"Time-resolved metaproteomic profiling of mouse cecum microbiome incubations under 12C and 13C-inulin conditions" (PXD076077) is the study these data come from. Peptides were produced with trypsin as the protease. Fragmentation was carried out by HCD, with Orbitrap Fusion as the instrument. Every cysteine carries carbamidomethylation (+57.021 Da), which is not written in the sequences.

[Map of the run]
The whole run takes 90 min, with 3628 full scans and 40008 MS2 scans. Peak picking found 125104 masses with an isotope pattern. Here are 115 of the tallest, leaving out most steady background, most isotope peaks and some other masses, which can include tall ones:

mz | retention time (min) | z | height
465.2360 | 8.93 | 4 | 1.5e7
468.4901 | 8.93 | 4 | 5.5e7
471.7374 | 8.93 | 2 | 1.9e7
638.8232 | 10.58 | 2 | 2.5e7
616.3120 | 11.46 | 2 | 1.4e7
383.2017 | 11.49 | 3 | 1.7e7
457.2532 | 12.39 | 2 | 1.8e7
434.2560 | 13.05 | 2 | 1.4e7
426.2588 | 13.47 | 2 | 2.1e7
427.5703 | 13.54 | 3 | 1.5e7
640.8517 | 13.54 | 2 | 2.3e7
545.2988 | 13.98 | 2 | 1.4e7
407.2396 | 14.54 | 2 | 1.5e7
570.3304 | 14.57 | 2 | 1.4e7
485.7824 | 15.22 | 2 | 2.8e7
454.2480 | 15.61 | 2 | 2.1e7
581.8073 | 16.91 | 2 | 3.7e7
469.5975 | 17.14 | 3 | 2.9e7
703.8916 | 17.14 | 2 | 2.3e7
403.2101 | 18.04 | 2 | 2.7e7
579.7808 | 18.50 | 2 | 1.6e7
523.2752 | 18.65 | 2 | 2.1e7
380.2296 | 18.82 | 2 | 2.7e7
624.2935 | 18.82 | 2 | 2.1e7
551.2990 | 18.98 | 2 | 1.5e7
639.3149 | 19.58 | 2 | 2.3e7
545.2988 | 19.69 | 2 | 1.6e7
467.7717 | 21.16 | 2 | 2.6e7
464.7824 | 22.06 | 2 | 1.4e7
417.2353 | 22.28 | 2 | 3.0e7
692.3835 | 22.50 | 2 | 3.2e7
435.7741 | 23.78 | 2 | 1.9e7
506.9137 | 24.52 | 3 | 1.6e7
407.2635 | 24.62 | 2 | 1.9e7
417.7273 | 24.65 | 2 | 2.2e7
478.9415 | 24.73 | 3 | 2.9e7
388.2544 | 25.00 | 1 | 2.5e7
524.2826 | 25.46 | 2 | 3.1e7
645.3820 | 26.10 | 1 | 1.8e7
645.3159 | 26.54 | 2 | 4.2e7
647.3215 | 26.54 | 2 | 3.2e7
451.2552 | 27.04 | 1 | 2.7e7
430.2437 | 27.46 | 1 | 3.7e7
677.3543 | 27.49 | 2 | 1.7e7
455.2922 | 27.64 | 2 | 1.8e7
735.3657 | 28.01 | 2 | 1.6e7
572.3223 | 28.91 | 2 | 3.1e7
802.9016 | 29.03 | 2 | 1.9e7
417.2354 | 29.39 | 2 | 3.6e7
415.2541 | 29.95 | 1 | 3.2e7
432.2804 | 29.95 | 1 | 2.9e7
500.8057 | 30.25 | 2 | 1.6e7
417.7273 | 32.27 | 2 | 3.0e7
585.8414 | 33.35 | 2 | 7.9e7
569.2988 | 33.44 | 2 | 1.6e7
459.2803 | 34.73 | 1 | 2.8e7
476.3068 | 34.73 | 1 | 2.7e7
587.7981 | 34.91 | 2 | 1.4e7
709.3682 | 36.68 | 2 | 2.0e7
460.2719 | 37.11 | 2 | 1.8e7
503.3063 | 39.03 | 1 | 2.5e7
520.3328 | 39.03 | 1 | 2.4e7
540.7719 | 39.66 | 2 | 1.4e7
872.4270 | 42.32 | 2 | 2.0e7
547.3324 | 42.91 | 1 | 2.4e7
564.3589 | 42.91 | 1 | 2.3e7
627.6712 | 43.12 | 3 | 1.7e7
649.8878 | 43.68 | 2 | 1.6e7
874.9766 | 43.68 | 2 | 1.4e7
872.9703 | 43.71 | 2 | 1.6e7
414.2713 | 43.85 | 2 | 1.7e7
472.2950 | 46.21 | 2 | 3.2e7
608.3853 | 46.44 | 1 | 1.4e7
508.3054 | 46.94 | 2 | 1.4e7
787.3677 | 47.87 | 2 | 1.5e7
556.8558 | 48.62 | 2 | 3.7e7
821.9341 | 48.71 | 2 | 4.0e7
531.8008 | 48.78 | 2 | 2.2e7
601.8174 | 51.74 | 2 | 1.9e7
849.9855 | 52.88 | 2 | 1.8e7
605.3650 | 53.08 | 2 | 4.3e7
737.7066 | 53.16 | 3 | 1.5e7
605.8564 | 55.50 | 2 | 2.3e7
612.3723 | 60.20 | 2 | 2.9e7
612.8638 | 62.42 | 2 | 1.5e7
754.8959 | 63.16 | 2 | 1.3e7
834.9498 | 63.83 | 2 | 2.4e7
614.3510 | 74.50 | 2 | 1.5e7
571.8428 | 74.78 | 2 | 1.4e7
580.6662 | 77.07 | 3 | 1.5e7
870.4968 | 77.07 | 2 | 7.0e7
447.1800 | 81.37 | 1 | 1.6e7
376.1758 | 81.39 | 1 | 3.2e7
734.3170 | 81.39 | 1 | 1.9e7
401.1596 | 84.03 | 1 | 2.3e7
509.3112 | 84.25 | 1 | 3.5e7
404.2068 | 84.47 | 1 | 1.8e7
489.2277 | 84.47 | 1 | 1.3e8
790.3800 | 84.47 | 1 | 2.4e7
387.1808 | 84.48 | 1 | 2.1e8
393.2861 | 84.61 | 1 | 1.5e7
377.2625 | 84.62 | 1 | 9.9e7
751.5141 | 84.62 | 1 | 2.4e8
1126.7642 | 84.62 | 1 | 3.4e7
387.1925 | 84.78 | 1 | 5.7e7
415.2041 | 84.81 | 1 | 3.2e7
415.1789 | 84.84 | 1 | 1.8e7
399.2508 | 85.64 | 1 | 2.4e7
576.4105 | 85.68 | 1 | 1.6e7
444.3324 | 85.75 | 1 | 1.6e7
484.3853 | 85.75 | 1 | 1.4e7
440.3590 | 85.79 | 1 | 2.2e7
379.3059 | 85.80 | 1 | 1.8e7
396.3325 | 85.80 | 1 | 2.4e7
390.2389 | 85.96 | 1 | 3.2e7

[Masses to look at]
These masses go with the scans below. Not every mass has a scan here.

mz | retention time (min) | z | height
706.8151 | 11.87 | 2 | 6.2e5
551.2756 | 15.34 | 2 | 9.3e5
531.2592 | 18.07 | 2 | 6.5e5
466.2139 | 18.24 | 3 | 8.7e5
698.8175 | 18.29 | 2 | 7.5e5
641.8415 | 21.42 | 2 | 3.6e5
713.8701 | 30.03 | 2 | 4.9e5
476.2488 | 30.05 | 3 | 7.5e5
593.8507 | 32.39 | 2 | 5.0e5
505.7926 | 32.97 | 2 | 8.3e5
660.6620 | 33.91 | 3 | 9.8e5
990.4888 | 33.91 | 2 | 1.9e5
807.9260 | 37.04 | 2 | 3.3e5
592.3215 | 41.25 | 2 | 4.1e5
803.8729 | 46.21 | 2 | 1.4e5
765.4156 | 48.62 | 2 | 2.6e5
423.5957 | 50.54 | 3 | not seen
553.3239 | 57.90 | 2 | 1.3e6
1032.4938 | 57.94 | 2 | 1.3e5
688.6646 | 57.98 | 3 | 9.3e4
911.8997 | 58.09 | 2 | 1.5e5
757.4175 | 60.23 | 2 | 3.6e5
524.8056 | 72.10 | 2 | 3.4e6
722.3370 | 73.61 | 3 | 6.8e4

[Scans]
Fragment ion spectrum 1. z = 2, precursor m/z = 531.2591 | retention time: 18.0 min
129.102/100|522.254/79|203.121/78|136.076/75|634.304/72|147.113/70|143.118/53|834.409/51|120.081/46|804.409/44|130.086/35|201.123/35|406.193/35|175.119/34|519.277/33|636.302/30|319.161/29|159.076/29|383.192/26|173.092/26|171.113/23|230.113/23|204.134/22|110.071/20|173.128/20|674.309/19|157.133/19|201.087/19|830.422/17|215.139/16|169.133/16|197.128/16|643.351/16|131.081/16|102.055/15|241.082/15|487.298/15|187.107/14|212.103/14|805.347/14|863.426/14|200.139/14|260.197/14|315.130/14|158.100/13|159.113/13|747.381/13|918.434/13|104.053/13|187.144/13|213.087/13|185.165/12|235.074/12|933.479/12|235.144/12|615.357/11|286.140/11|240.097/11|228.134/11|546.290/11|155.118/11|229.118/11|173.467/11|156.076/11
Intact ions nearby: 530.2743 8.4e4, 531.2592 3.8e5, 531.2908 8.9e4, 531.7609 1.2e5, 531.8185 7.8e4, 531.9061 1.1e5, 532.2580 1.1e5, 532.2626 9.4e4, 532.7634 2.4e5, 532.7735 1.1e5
Putative peptide: QEGIDLSGDK (confidence 99%)
Ions assigned: 147.113 -> y1 +K; 319.161 -> y3 +GD; 406.193 -> y4 +S; 519.277 -> y5 +L; 634.304 -> y6 +D; 747.381 -> y7 +I; 804.409 -> y8 +G; 315.130 -> b3 +QEG; 129.102 -> y1-H2O; 130.086 -> y1-NH3; 240.097 -> b2-H2O; 241.082 -> b2-NH3; 230.113 -> a2; 522.254 -> precursor-H2O^2+; 286.140 -> GID internal; 102.055 -> E immonium

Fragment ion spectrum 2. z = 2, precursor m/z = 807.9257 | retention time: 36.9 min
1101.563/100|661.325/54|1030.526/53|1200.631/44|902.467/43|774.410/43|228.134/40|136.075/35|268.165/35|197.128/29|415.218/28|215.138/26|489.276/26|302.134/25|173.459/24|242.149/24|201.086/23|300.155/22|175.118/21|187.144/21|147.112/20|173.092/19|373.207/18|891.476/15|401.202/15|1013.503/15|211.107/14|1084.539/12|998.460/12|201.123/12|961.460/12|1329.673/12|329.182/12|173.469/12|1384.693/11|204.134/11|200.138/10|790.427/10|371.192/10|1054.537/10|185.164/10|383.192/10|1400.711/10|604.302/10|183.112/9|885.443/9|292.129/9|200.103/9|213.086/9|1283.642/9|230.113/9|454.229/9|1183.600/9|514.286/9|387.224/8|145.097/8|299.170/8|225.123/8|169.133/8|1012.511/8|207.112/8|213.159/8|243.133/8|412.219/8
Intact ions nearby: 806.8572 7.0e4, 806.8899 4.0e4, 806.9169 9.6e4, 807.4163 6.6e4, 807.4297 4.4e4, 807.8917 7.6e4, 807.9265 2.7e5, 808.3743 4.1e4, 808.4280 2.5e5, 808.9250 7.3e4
Putative peptide: VQTTQYTSSLENIK as its M+3 isotope (confidence 70%)
Ions assigned: 147.112 -> y1 +K; 790.427 -> y7; 891.476 -> y8 +T; 1054.537 -> y9 +Y; 1283.642 -> y11 +TQ; 1384.693 -> y12 +T; 228.134 -> b2 +VQ; 329.182 -> b3 +T; 211.107 -> b2-NH3; 412.219 -> b4-H2O; 200.138 -> a2; 136.075 -> Y immonium

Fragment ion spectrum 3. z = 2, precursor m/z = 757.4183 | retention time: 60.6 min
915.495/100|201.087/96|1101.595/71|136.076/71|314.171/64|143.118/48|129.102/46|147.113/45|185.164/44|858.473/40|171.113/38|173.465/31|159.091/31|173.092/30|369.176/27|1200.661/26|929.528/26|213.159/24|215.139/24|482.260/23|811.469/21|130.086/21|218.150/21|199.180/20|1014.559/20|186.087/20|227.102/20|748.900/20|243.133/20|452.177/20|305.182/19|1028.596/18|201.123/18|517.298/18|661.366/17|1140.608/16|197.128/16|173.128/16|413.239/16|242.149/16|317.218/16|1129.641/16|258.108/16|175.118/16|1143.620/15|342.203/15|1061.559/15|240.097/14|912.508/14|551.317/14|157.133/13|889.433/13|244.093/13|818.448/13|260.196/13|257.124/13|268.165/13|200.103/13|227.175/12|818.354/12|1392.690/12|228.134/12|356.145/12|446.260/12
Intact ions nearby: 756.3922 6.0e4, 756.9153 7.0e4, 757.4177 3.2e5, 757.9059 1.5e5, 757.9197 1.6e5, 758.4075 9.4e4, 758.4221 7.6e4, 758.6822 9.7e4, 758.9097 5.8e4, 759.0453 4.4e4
Putative peptide: AEIVSVGPLMGEAIK (confidence 99%)
Ions assigned: 147.113 -> y1 +K; 260.196 -> y2 +I; 517.298 -> y5 +GEA; 858.473 -> y8 +PLM; 915.495 -> y9 +G; 1014.559 -> y10 +V; 1101.595 -> y11 +S; 1200.661 -> y12 +V; 201.087 -> b2 +AE; 314.171 -> b3 +I; 413.239 -> b4 +V; 129.102 -> y1-H2O; 130.086 -> y1-NH3; 482.260 -> b5-H2O; 173.092 -> a2; 748.900 -> precursor-NH3^2+; 240.097 -> GEA-H2O internal; 258.108 -> GEA internal; 268.165 -> GPL internal; 342.203 -> EIV internal
Looks chimeric with: QGAETVQELLEVAK, 2+, precursor 757.91. Ions: 186.087 -> b2; 218.150 -> y2; 257.124 -> b3; 317.218 -> y3; 446.260 -> y4; 929.528 -> y8; 1028.596 -> y9; 1129.641 -> y10

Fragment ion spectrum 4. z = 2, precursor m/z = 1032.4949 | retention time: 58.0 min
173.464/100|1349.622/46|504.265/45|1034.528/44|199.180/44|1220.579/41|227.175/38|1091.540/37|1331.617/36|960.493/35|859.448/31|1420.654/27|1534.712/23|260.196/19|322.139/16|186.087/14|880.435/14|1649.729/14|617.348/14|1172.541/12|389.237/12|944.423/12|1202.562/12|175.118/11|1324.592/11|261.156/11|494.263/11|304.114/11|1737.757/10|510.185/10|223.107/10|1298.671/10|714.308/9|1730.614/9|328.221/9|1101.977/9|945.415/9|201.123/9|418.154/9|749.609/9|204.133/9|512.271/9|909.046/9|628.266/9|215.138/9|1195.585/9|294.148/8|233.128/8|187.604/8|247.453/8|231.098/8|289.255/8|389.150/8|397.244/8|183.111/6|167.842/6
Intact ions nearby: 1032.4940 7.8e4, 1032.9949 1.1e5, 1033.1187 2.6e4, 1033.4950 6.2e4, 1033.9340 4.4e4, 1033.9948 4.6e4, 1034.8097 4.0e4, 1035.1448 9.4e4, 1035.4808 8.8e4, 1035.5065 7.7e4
Putative peptide: LLTSDNAEEMTNQIDELK (confidence 99%)
Ions assigned: 260.196 -> y2 +LK; 389.237 -> y3 +E; 504.265 -> y4 +D; 617.348 -> y5 +I; 859.448 -> y7 +NQ; 960.493 -> y8 +T; 1091.540 -> y9 +M; 1220.579 -> y10 +E; 1349.622 -> y11 +E; 1420.654 -> y12 +A; 1534.712 -> y13 +N; 1649.729 -> y14 +D; 227.175 -> b2 +LL; 328.221 -> b3 +T; 1202.562 -> y10-H2O; 1331.617 -> y11-H2O; 397.244 -> b4-H2O; 512.271 -> b5-H2O; 199.180 -> a2; 186.087 -> NA internal; 215.138 -> LT internal; 304.114 -> TSD internal; 418.154 -> TSDN internal

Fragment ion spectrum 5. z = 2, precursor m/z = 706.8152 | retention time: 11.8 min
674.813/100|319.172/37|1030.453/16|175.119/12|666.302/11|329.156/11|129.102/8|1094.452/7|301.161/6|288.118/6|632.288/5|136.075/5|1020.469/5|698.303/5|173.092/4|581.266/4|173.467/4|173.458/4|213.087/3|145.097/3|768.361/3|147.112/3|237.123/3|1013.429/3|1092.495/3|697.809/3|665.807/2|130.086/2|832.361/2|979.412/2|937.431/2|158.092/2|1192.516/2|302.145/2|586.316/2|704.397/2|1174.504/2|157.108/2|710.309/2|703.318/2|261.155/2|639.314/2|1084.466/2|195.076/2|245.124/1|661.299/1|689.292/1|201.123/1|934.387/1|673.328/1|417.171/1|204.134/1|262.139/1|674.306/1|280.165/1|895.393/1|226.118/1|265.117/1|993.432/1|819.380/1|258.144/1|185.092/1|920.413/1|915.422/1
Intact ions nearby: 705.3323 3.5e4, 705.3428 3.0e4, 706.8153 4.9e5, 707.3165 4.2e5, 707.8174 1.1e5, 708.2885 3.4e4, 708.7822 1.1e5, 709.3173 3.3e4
Putative peptide: RGDM(+15.99)QVEFDGSR (confidence 99%)
Ions assigned: 175.119 -> y1 +R; 319.172 -> y3 +GS; 581.266 -> y5 +FD; 710.309 -> y6 +E; 937.431 -> y8 +QV; 1084.466 -> y9 +M(+15.99); 329.156 -> b3 +RGD; 703.318 -> b6 +M(+15.99)QV; 832.361 -> b7 +E; 1094.452 -> b9 +FD; 157.108 -> y1-H2O; 158.092 -> y1-NH3; 245.124 -> y2-NH3; 302.145 -> y3-NH3; 417.171 -> y4-NH3; 920.413 -> y8-NH3; 1020.469 -> y9-CH4SO; 1192.516 -> y11-CH4SO; 768.361 -> b7-CH4SO; 1030.453 -> b9-CH4SO; 1174.504 -> b11-CH4SO; 301.161 -> a3; 674.813 -> precursor-CH4SO^2+; 697.809 -> precursor-H2O^2+; 698.303 -> precursor-NH3^2+

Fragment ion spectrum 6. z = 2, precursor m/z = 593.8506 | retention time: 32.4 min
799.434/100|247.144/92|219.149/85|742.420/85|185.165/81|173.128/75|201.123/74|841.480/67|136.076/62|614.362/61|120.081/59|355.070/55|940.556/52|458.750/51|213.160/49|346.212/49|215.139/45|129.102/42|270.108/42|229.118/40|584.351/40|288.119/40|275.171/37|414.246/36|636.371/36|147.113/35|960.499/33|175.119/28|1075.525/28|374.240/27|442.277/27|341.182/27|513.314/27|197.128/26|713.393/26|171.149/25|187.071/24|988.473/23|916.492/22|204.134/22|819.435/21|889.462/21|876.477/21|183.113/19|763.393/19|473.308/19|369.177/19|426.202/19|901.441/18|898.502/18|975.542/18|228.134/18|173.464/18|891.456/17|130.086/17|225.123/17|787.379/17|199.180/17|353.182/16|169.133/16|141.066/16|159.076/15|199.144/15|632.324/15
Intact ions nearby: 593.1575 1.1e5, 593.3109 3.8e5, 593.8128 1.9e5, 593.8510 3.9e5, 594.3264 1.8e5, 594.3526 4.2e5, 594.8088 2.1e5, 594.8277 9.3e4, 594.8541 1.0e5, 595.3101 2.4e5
Putative peptide: FVVVQTAPAVR (confidence 99%)
Ions assigned: 175.119 -> y1 +R; 442.277 -> y4 +PAV; 513.314 -> y5 +A; 614.362 -> y6 +T; 742.420 -> y7 +Q; 841.480 -> y8 +V; 940.556 -> y9 +V; 247.144 -> b2 +FV; 346.212 -> b3 +V; 219.149 -> a2; 341.182 -> TAPA internal; 120.081 -> F immonium

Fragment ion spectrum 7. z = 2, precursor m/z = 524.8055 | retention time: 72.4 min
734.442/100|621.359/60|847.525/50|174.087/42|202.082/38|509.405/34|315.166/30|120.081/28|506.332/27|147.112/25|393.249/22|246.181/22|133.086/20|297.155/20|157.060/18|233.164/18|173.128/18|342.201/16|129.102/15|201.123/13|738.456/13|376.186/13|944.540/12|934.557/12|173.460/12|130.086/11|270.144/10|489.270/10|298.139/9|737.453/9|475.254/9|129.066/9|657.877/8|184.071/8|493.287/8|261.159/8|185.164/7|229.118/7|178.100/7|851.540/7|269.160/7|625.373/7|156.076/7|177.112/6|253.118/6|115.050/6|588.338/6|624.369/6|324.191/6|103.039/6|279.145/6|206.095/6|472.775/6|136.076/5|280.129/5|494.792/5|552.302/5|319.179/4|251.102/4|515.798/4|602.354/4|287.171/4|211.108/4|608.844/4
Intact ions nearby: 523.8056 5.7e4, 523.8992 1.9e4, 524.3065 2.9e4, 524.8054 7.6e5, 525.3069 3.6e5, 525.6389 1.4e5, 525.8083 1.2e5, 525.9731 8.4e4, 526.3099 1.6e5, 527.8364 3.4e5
Putative peptide: NSLIDLFVK (confidence 99%)
Ions assigned: 147.112 -> y1 +K; 246.181 -> y2 +V; 393.249 -> y3 +F; 506.332 -> y4 +L; 621.359 -> y5 +D; 734.442 -> y6 +I; 847.525 -> y7 +L; 934.557 -> y8 +S; 202.082 -> b2 +NS; 315.166 -> b3 +L; 129.102 -> y1-H2O; 130.086 -> y1-NH3; 184.071 -> b2-H2O; 297.155 -> b3-H2O; 298.139 -> b3-NH3; 174.087 -> a2; 287.171 -> a3; 515.798 -> precursor-H2O^2+; 173.128 -> SL-CO internal; 201.123 -> SL internal; 229.118 -> ID internal; 233.164 -> LF-CO internal; 261.159 -> LF internal; 342.201 -> LID internal; 376.186 -> DLF internal; 475.254 -> DLFV internal; 489.270 -> IDLF internal; 120.081 -> F immonium

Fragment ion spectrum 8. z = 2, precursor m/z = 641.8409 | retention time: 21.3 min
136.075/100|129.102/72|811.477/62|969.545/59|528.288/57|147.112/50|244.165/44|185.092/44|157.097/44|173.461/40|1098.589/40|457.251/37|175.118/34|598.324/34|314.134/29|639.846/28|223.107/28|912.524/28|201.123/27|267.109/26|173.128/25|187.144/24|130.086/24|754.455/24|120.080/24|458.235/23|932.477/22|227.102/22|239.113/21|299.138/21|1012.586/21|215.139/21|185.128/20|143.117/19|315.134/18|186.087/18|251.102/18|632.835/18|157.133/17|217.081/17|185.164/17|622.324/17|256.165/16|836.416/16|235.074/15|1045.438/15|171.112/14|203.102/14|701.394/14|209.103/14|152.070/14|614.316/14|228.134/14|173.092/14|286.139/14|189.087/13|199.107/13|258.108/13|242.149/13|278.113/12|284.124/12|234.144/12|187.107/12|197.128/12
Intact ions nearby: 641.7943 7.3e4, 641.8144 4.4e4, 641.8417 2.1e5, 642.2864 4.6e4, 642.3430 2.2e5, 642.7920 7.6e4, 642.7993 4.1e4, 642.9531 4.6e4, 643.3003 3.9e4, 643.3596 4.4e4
Putative peptide: unidentified

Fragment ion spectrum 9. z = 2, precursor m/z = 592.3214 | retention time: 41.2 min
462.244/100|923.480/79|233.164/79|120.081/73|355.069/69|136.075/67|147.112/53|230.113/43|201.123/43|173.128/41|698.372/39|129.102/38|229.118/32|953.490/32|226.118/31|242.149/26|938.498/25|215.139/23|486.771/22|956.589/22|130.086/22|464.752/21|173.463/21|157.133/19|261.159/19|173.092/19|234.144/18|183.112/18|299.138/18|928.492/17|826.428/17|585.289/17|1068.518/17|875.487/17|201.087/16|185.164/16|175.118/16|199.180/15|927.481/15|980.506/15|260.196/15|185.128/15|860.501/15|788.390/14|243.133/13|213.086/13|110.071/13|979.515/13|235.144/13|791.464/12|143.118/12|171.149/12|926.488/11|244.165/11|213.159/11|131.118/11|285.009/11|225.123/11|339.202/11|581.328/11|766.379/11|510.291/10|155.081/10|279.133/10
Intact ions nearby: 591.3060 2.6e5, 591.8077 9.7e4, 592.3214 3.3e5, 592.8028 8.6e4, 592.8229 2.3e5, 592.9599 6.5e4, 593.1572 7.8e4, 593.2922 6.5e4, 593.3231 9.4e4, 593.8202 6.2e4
Putative peptide: IFPQLSYTSK (confidence 99%)
Ions assigned: 147.112 -> y1 +K; 234.144 -> y2 +S; 585.289 -> y5 +SYT; 698.372 -> y6 +L; 826.428 -> y7 +Q; 923.480 -> y8 +P; 462.244 -> y8^2+; 261.159 -> b2 +IF; 129.102 -> y1-H2O; 130.086 -> y1-NH3; 233.164 -> a2; 339.202 -> PQL internal; 120.081 -> F immonium; 136.075 -> Y immonium

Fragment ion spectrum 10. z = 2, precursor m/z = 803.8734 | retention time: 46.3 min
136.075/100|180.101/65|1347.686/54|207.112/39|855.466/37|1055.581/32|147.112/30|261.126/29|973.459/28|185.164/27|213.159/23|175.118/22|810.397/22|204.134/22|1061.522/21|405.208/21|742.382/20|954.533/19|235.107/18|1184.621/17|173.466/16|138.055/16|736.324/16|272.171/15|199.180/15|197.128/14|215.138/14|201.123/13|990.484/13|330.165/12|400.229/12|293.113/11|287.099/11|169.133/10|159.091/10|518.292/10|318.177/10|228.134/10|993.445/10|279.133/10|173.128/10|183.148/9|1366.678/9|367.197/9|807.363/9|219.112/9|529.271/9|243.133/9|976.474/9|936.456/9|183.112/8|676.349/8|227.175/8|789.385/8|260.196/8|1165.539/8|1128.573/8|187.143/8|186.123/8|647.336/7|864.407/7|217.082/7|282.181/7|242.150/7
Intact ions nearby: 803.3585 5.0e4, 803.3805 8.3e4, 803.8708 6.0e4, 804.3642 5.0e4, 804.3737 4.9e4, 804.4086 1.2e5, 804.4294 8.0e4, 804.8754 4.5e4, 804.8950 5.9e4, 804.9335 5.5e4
Putative peptide: YADGNLYYEISNGK (confidence 99%)
Ions assigned: 147.112 -> y1 +K; 204.134 -> y2 +G; 318.177 -> y3 +N; 405.208 -> y4 +S; 518.292 -> y5 +I; 647.336 -> y6 +E; 810.397 -> y7 +Y; 973.459 -> y8 +Y; 235.107 -> b2 +YA; 186.123 -> y2-H2O; 207.112 -> a2; 287.099 -> DGN internal; 330.165 -> EIS internal; 136.075 -> Y immonium

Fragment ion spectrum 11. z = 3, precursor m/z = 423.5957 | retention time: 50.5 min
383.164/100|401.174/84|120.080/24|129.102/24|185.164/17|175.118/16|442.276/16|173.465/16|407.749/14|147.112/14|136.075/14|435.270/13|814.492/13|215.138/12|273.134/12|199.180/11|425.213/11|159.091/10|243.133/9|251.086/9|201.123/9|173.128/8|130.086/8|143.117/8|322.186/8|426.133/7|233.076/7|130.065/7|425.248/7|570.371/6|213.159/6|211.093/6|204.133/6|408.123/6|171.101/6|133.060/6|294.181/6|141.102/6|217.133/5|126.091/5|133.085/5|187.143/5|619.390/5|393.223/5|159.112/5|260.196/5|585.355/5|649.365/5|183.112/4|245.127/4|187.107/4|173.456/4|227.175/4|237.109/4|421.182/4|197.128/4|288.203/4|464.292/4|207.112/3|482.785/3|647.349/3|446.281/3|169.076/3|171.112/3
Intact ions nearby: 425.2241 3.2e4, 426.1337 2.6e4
Putative peptide: VLELPFKPGLR (confidence 99%)
Ions assigned: 175.118 -> y1 +R; 288.203 -> y2 +L; 442.276 -> y4 +PG; 570.371 -> y5 +K; 814.492 -> y7 +PF; 407.749 -> y7^2+; 464.292 -> y8^2+ +L; 585.355 -> y10^2+ +LE; 213.159 -> b2 +VL; 425.248 -> y4-NH3; 185.164 -> a2; 120.080 -> F immonium

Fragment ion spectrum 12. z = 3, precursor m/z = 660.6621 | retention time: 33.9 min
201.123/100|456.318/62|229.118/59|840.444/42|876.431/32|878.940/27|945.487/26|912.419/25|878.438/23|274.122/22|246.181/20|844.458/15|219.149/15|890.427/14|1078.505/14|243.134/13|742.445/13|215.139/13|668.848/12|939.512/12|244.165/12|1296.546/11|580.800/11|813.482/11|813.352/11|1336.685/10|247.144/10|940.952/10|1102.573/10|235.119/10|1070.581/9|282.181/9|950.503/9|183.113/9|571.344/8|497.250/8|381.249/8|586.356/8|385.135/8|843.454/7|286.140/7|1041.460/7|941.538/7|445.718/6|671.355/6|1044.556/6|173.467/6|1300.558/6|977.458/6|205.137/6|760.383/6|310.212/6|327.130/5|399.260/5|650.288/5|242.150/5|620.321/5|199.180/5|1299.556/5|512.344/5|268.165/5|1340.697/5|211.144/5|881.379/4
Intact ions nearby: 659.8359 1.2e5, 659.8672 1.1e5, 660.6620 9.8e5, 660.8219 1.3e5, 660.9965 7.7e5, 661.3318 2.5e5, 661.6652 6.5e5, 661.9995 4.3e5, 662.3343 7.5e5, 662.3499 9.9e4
Putative peptide: IDGSAEAPHYVPGDDPIVK (confidence 70%); alternatively VEGSAEAPHYVPGDDPIVK (confidence 20%)
The evidence is split between these peptides.
Ions assigned, assuming the first: 246.181 -> y2 +VK; 456.318 -> y4 +PI; 571.344 -> y5 +D; 840.444 -> y8 +PGD; 939.512 -> y9 +V; 1102.573 -> y10 +Y; 620.321 -> y11^2+ +H; 1336.685 -> y12 +P; 668.848 -> y12^2+; 876.431 -> y17^2+; 229.118 -> b2 +ID; 286.140 -> b3 +G; 1041.460 -> b10; 201.123 -> a2; 211.144 -> PI internal; 235.119 -> PH internal; 310.212 -> PIV internal; 385.135 -> PGDD internal; 497.250 -> PHYV internal

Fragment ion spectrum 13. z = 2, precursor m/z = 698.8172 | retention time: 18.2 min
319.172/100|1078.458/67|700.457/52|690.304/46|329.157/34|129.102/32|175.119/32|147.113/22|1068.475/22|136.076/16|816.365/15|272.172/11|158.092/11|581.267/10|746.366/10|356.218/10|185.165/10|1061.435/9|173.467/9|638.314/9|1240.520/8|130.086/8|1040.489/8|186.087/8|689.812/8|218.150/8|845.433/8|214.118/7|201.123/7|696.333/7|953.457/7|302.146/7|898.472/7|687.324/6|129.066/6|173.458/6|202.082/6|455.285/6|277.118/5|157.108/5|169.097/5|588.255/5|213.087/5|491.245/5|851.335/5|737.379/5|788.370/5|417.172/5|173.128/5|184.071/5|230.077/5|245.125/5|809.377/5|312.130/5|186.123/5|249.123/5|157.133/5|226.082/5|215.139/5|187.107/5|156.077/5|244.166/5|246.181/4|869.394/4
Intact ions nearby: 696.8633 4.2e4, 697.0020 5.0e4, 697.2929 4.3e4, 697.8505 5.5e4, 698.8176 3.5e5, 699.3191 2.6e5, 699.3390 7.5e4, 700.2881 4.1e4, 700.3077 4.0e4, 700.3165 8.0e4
Against scan 5, the neutral mass is about 16.00 Da lighter. Recurring here: scan 5's b3, y1, y3 and y5. Shifted by that mass: scan 5's b6 to 687.324, b7 to 816.365, b9 to 1078.458, y9 to 1068.475.
Putative peptide: RGDMQVEFDGSR (confidence 99%)
Ions assigned: 175.119 -> y1 +R; 319.172 -> y3 +GS; 581.267 -> y5 +FD; 809.377 -> y7 +VE; 1068.475 -> y9 +MQ; 1240.520 -> y11 +GD; 329.157 -> b3 +RGD; 588.255 -> b5 +MQ; 687.324 -> b6 +V; 816.365 -> b7 +E; 1078.458 -> b9 +FD; 157.108 -> y1-H2O; 158.092 -> y1-NH3; 245.125 -> y2-NH3; 302.146 -> y3-NH3; 417.172 -> y4-NH3; 312.130 -> b3-NH3; 1061.435 -> b9-NH3; 788.370 -> a7; 689.812 -> precursor-H2O^2+; 690.304 -> precursor-NH3^2+; 249.123 -> EF-CO internal; 277.118 -> EF internal

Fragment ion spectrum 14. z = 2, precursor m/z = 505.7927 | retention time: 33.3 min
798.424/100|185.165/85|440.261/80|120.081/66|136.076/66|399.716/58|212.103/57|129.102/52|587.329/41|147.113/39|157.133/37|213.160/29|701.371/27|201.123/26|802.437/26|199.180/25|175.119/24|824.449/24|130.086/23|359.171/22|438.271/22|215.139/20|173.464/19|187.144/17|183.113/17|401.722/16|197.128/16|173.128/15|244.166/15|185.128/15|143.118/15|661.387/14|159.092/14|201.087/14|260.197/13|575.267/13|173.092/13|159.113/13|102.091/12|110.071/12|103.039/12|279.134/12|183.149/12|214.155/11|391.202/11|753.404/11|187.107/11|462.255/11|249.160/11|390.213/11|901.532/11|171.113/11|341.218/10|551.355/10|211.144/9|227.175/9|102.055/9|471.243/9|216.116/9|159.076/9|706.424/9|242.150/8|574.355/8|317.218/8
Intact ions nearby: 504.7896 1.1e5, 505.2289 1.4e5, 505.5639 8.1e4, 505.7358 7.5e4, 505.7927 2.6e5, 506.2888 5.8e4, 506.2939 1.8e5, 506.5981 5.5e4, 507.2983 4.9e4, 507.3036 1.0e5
Putative peptide: IVPNFPAPR (confidence 99%)
Ions assigned: 175.119 -> y1 +R; 440.261 -> y4 +PAP; 587.329 -> y5 +F; 701.371 -> y6 +N; 798.424 -> y7 +P; 399.716 -> y7^2+; 213.160 -> b2 +IV; 391.202 -> y7-NH3^2+; 185.165 -> a2; 359.171 -> PNF internal; 120.081 -> F immonium

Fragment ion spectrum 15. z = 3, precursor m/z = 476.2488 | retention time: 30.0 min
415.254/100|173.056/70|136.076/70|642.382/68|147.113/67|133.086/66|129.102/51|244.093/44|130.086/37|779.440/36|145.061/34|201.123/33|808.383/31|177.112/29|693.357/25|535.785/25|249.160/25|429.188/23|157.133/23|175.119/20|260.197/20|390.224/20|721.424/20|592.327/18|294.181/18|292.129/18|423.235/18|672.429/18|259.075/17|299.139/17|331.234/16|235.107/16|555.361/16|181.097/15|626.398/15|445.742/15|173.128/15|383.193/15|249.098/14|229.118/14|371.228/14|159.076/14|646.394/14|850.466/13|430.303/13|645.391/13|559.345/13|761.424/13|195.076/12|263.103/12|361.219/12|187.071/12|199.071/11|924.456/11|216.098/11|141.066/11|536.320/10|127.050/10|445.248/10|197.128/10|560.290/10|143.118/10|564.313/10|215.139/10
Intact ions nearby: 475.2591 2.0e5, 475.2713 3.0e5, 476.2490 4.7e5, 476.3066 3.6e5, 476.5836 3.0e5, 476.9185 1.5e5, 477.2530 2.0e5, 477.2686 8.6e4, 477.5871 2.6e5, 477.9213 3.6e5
Putative peptide: DGALYQHPVDAIK (confidence 98%)
Ions assigned: 147.113 -> y1 +K; 260.197 -> y2 +I; 331.234 -> y3 +A; 642.382 -> y6 +PVD; 779.440 -> y7 +H; 390.224 -> y7^2+; 535.785 -> y9^2+ +YQ; 592.327 -> y10^2+ +L; 173.056 -> b2 +DG; 244.093 -> b3 +A; 129.102 -> y1-H2O; 130.086 -> y1-NH3; 761.424 -> y7-H2O; 445.248 -> y8-H2O^2+; 445.742 -> y8-NH3^2+; 145.061 -> a2; 216.098 -> a3; 383.193 -> PVDA internal; 429.188 -> YQH internal; 136.076 -> Y immonium

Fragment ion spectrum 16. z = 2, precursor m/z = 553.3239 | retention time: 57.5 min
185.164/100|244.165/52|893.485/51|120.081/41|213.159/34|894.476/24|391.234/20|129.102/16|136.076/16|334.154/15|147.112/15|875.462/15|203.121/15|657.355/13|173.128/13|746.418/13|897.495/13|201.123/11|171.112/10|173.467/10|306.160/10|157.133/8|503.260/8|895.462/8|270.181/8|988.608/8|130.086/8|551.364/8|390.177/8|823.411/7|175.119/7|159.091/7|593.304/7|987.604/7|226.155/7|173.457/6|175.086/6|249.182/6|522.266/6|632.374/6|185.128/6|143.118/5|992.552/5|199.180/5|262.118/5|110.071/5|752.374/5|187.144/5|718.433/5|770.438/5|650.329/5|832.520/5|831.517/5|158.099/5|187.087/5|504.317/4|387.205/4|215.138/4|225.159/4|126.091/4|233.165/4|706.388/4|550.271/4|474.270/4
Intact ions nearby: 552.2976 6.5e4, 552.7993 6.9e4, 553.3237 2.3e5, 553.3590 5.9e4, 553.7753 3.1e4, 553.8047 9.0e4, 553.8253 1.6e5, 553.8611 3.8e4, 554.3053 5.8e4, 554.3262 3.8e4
Putative peptide: LVFNQIFPK (confidence 99%)
Ions assigned: 147.112 -> y1 +K; 244.165 -> y2 +P; 391.234 -> y3 +F; 504.317 -> y4 +I; 632.374 -> y5 +Q; 746.418 -> y6 +N; 893.485 -> y7 +F; 992.552 -> y8 +V; 213.159 -> b2 +LV; 474.270 -> b4 +FN; 129.102 -> y1-H2O; 130.086 -> y1-NH3; 226.155 -> y2-H2O; 185.164 -> a2; 262.118 -> FN internal; 390.177 -> FNQ internal; 503.260 -> FNQI internal; 120.081 -> F immonium

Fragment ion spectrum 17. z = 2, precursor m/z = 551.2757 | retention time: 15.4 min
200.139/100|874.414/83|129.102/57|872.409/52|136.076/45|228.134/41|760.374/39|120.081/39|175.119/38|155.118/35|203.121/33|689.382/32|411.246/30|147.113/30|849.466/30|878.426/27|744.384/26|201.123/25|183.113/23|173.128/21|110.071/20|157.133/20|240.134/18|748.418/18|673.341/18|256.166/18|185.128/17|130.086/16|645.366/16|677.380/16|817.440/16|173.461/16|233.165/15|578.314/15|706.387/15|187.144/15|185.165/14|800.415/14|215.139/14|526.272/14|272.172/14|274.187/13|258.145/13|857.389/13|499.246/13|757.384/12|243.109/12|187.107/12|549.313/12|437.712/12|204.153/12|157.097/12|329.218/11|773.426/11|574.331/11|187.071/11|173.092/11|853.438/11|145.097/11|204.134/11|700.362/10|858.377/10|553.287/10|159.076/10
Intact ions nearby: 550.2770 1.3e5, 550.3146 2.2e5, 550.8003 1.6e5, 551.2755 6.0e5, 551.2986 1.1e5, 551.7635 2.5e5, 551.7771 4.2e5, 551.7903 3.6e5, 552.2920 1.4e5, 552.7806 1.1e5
Putative peptide: NLNSFDHVR (confidence 99%)
Ions assigned: 175.119 -> y1 +R; 274.187 -> y2 +V; 411.246 -> y3 +H; 526.272 -> y4 +D; 673.341 -> y5 +F; 760.374 -> y6 +S; 874.414 -> y7 +N; 437.712 -> y7^2+; 228.134 -> b2 +NL; 857.389 -> y7-NH3; 200.139 -> a2; 110.071 -> H immonium; 120.081 -> F immonium

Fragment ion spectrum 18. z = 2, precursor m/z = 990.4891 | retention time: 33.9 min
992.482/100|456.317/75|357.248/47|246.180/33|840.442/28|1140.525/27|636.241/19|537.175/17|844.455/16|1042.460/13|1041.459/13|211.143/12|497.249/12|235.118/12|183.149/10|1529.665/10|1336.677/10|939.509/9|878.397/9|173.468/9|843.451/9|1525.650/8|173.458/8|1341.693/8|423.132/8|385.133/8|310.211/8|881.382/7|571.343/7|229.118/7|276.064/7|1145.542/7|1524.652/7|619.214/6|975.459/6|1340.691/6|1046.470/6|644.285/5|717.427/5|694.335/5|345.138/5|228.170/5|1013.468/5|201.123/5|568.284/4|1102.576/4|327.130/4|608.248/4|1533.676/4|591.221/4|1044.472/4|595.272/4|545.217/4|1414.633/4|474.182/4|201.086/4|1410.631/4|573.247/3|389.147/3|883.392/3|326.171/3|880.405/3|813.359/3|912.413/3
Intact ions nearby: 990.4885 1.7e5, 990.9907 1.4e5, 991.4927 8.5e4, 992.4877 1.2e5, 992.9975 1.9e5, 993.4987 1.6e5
Putative peptide: IDGSAEAPHYVPGDDPIVK (confidence 85%)
Ions assigned: 246.180 -> y2 +VK; 456.317 -> y4 +PI; 571.343 -> y5 +D; 840.442 -> y8 +PGD; 939.509 -> y9 +V; 1102.576 -> y10 +Y; 1336.677 -> y12 +PH; 229.118 -> b2 +ID; 573.247 -> b6; 644.285 -> b7 +A; 878.397 -> b9 +PH; 1041.459 -> b10 +Y; 1140.525 -> b11 +V; 1524.652 -> b15; 228.170 -> y2-H2O; 201.123 -> a2; 1013.468 -> a10; 310.211 -> PIV internal; 326.171 -> DPI internal; 345.138 -> GSAE internal; 385.133 -> PGDD internal; 497.249 -> PHYV internal; 595.272 -> PGDDPI internal; 1042.460 -> b10 isotope; 1525.650 -> b15 isotope

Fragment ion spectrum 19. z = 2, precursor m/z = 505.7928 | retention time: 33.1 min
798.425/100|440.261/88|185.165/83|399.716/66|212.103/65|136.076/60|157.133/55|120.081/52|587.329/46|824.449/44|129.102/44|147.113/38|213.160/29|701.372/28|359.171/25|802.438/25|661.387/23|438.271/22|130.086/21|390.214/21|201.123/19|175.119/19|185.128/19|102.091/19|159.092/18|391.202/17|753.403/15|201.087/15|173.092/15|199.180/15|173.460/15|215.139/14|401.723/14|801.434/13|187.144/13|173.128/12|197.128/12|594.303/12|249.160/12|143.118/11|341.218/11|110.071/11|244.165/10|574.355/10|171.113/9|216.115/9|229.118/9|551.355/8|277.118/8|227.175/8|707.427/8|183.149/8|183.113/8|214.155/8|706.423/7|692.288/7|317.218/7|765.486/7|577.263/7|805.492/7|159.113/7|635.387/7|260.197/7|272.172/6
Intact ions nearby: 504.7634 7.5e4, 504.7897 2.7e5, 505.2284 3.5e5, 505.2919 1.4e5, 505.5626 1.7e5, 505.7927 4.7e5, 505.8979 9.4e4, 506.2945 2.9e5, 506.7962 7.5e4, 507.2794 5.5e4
The same precursor as scan 14 and at about the same time. Shared peaks include scan 14's b2, y1, y4, y5, y6, y7 and y7^2+.
Putative peptide: IVPNFPAPR (confidence 99%)
Ions assigned: 175.119 -> y1 +R; 272.172 -> y2 +P; 440.261 -> y4 +PA; 587.329 -> y5 +F; 701.372 -> y6 +N; 798.425 -> y7 +P; 399.716 -> y7^2+; 213.160 -> b2 +IV; 391.202 -> y7-NH3^2+; 185.165 -> a2; 359.171 -> PNF internal; 120.081 -> F immonium

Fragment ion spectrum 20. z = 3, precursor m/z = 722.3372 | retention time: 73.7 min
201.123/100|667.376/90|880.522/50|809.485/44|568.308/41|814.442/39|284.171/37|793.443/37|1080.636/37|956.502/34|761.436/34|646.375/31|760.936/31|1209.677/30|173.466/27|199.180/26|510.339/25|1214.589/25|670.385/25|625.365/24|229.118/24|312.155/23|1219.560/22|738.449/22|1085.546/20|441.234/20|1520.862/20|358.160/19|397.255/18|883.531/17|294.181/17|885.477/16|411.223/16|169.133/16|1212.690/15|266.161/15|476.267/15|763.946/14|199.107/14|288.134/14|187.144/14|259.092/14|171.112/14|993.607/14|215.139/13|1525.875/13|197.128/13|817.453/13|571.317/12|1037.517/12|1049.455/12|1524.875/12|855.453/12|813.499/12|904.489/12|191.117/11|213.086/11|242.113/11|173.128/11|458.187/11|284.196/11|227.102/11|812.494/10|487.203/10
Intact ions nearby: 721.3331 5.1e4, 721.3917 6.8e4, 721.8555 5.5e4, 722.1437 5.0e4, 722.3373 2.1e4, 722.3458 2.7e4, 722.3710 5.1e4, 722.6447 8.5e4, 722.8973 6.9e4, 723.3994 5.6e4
Putative peptide: no reliable match

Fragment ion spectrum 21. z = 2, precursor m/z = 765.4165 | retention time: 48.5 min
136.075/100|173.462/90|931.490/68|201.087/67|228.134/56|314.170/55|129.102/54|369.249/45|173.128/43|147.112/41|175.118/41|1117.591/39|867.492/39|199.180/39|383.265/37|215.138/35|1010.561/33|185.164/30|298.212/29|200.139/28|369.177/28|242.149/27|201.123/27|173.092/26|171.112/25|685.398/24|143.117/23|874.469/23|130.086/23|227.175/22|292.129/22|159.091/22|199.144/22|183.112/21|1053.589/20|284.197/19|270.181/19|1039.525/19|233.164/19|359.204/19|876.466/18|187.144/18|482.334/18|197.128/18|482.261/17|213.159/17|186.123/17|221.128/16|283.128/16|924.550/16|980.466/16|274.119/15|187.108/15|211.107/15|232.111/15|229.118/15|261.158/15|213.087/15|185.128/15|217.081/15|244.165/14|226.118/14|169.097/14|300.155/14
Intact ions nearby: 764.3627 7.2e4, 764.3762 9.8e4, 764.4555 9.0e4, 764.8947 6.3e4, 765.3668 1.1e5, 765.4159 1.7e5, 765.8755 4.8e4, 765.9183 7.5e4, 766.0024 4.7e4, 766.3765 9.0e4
Compared with scan 3, the neutral mass is about 16.00 Da heavier. Shared peaks include scan 3's b2, b3 and y1. Moved by the same mass: scan 3's y8 to 874.469, y9 to 931.490, y11 to 1117.591.
Putative peptide: AEIVSVGPLM(+15.99)GEAIK (confidence 90%)
Ions assigned: 147.112 -> y1 +K; 874.469 -> y8; 931.490 -> y9 +G; 1117.591 -> y11 +SV; 201.087 -> b2 +AE; 314.170 -> b3 +I; 129.102 -> y1-H2O; 130.086 -> y1-NH3; 867.492 -> y9-CH4SO; 1053.589 -> y11-CH4SO; 482.261 -> b5-H2O; 173.092 -> a2

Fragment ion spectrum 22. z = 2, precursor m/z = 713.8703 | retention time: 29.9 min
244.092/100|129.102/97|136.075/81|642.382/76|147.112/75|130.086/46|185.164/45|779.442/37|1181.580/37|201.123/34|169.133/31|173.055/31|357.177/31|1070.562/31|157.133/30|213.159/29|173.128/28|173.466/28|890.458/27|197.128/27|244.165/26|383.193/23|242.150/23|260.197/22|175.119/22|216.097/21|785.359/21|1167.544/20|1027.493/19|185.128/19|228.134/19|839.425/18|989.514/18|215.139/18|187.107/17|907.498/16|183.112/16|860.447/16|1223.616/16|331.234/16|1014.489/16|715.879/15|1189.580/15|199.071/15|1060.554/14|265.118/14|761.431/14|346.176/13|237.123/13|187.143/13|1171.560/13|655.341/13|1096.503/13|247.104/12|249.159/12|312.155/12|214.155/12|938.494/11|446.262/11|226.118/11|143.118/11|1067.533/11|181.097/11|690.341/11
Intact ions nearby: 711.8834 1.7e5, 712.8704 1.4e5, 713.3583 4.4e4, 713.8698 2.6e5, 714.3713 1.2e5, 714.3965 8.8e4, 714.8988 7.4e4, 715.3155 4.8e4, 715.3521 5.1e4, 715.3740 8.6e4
The same neutral mass as scan 15, in a different charge state and at about the same time. The peaks in common include scan 15's b2, b3, y1, y2, y3, y6 and y7.
Putative peptide: DGALYQHPVDAIK (confidence 99%)
Ions assigned: 147.112 -> y1 +K; 260.197 -> y2 +I; 331.234 -> y3 +A; 446.262 -> y4 +D; 642.382 -> y6 +PV; 779.442 -> y7 +H; 907.498 -> y8 +Q; 1070.562 -> y9 +Y; 173.055 -> b2 +DG; 244.092 -> b3 +A; 357.177 -> b4 +L; 785.359 -> b7 +YQH; 1096.503 -> b10 +PVD; 1167.544 -> b11 +A; 129.102 -> y1-H2O; 130.086 -> y1-NH3; 761.431 -> y7-H2O; 216.097 -> a3; 157.133 -> AL-CO internal; 169.133 -> PV-CO internal; 185.128 -> AL internal; 197.128 -> PV internal; 242.150 -> GAL internal; 312.155 -> PVD internal; 383.193 -> PVDA internal; 136.075 -> Y immonium

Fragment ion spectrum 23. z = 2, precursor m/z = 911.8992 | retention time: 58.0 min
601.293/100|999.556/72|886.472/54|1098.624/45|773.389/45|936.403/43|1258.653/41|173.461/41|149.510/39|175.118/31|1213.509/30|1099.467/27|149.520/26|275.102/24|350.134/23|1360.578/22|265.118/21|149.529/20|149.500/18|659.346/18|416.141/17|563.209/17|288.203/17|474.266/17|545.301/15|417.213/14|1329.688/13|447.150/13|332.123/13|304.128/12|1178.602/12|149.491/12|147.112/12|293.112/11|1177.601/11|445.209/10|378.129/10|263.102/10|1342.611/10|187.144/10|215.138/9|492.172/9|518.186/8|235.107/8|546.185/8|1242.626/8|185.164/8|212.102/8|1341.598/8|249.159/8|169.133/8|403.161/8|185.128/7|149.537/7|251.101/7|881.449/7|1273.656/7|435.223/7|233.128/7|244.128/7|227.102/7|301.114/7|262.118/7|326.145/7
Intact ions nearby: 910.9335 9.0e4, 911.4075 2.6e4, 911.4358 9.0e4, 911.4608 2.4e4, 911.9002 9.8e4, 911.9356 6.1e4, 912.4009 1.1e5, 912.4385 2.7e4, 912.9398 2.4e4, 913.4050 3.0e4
Putative peptide: EYGLFNYYGDPEAER (confidence 99%)
Ions assigned: 175.118 -> y1 +R; 601.293 -> y5; 936.403 -> y8 +YGD; 1099.467 -> y9 +Y; 1213.509 -> y10 +N; 1360.578 -> y11 +F; 293.112 -> b2 +EY; 350.134 -> b3 +G; 275.102 -> b2-H2O; 332.123 -> b3-H2O; 445.209 -> b4-H2O; 265.118 -> a2
Looks chimeric with: FDDNACVLLNNAGELR, 2+, precursor 910.93. Ions: 263.102 -> b2; 288.203 -> y2; 378.129 -> b3; 474.266 -> y4; 492.172 -> b4; 545.301 -> y5; 563.209 -> b5; 659.346 -> y6; 773.389 -> y7; 886.472 -> y8; 999.556 -> y9; 1098.624 -> y10; 1258.653 -> y11; 1329.688 -> y12

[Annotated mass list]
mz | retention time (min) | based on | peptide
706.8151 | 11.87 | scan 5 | RGDM(+15.99)QVEFDGSR
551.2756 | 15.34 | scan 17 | NLNSFDHVR
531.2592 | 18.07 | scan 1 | QEGIDLSGDK
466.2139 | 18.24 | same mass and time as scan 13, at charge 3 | RGDMQVEFDGSR
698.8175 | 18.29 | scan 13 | RGDMQVEFDGSR
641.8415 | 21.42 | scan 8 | unlabelled
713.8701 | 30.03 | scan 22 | DGALYQHPVDAIK
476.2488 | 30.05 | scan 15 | DGALYQHPVDAIK
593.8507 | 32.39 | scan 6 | FVVVQTAPAVR
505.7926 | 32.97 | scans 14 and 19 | IVPNFPAPR
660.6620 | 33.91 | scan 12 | IDGSAEAPHYVPGDDPIVK (uncertain)
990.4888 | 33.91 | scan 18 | IDGSAEAPHYVPGDDPIVK
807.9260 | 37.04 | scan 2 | VQTTQYTSSLENIK as its M+3 isotope (uncertain)
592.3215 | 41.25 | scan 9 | IFPQLSYTSK
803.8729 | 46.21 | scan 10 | YADGNLYYEISNGK
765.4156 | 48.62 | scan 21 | AEIVSVGPLM(+15.99)GEAIK
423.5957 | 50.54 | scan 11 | VLELPFKPGLR
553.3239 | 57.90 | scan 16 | LVFNQIFPK
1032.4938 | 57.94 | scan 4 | LLTSDNAEEMTNQIDELK
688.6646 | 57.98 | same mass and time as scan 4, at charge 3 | LLTSDNAEEMTNQIDELK
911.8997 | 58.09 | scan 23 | EYGLFNYYGDPEAER
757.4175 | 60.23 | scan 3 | AEIVSVGPLMGEAIK
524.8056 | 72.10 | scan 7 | NSLIDLFVK
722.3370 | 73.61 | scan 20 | unlabelled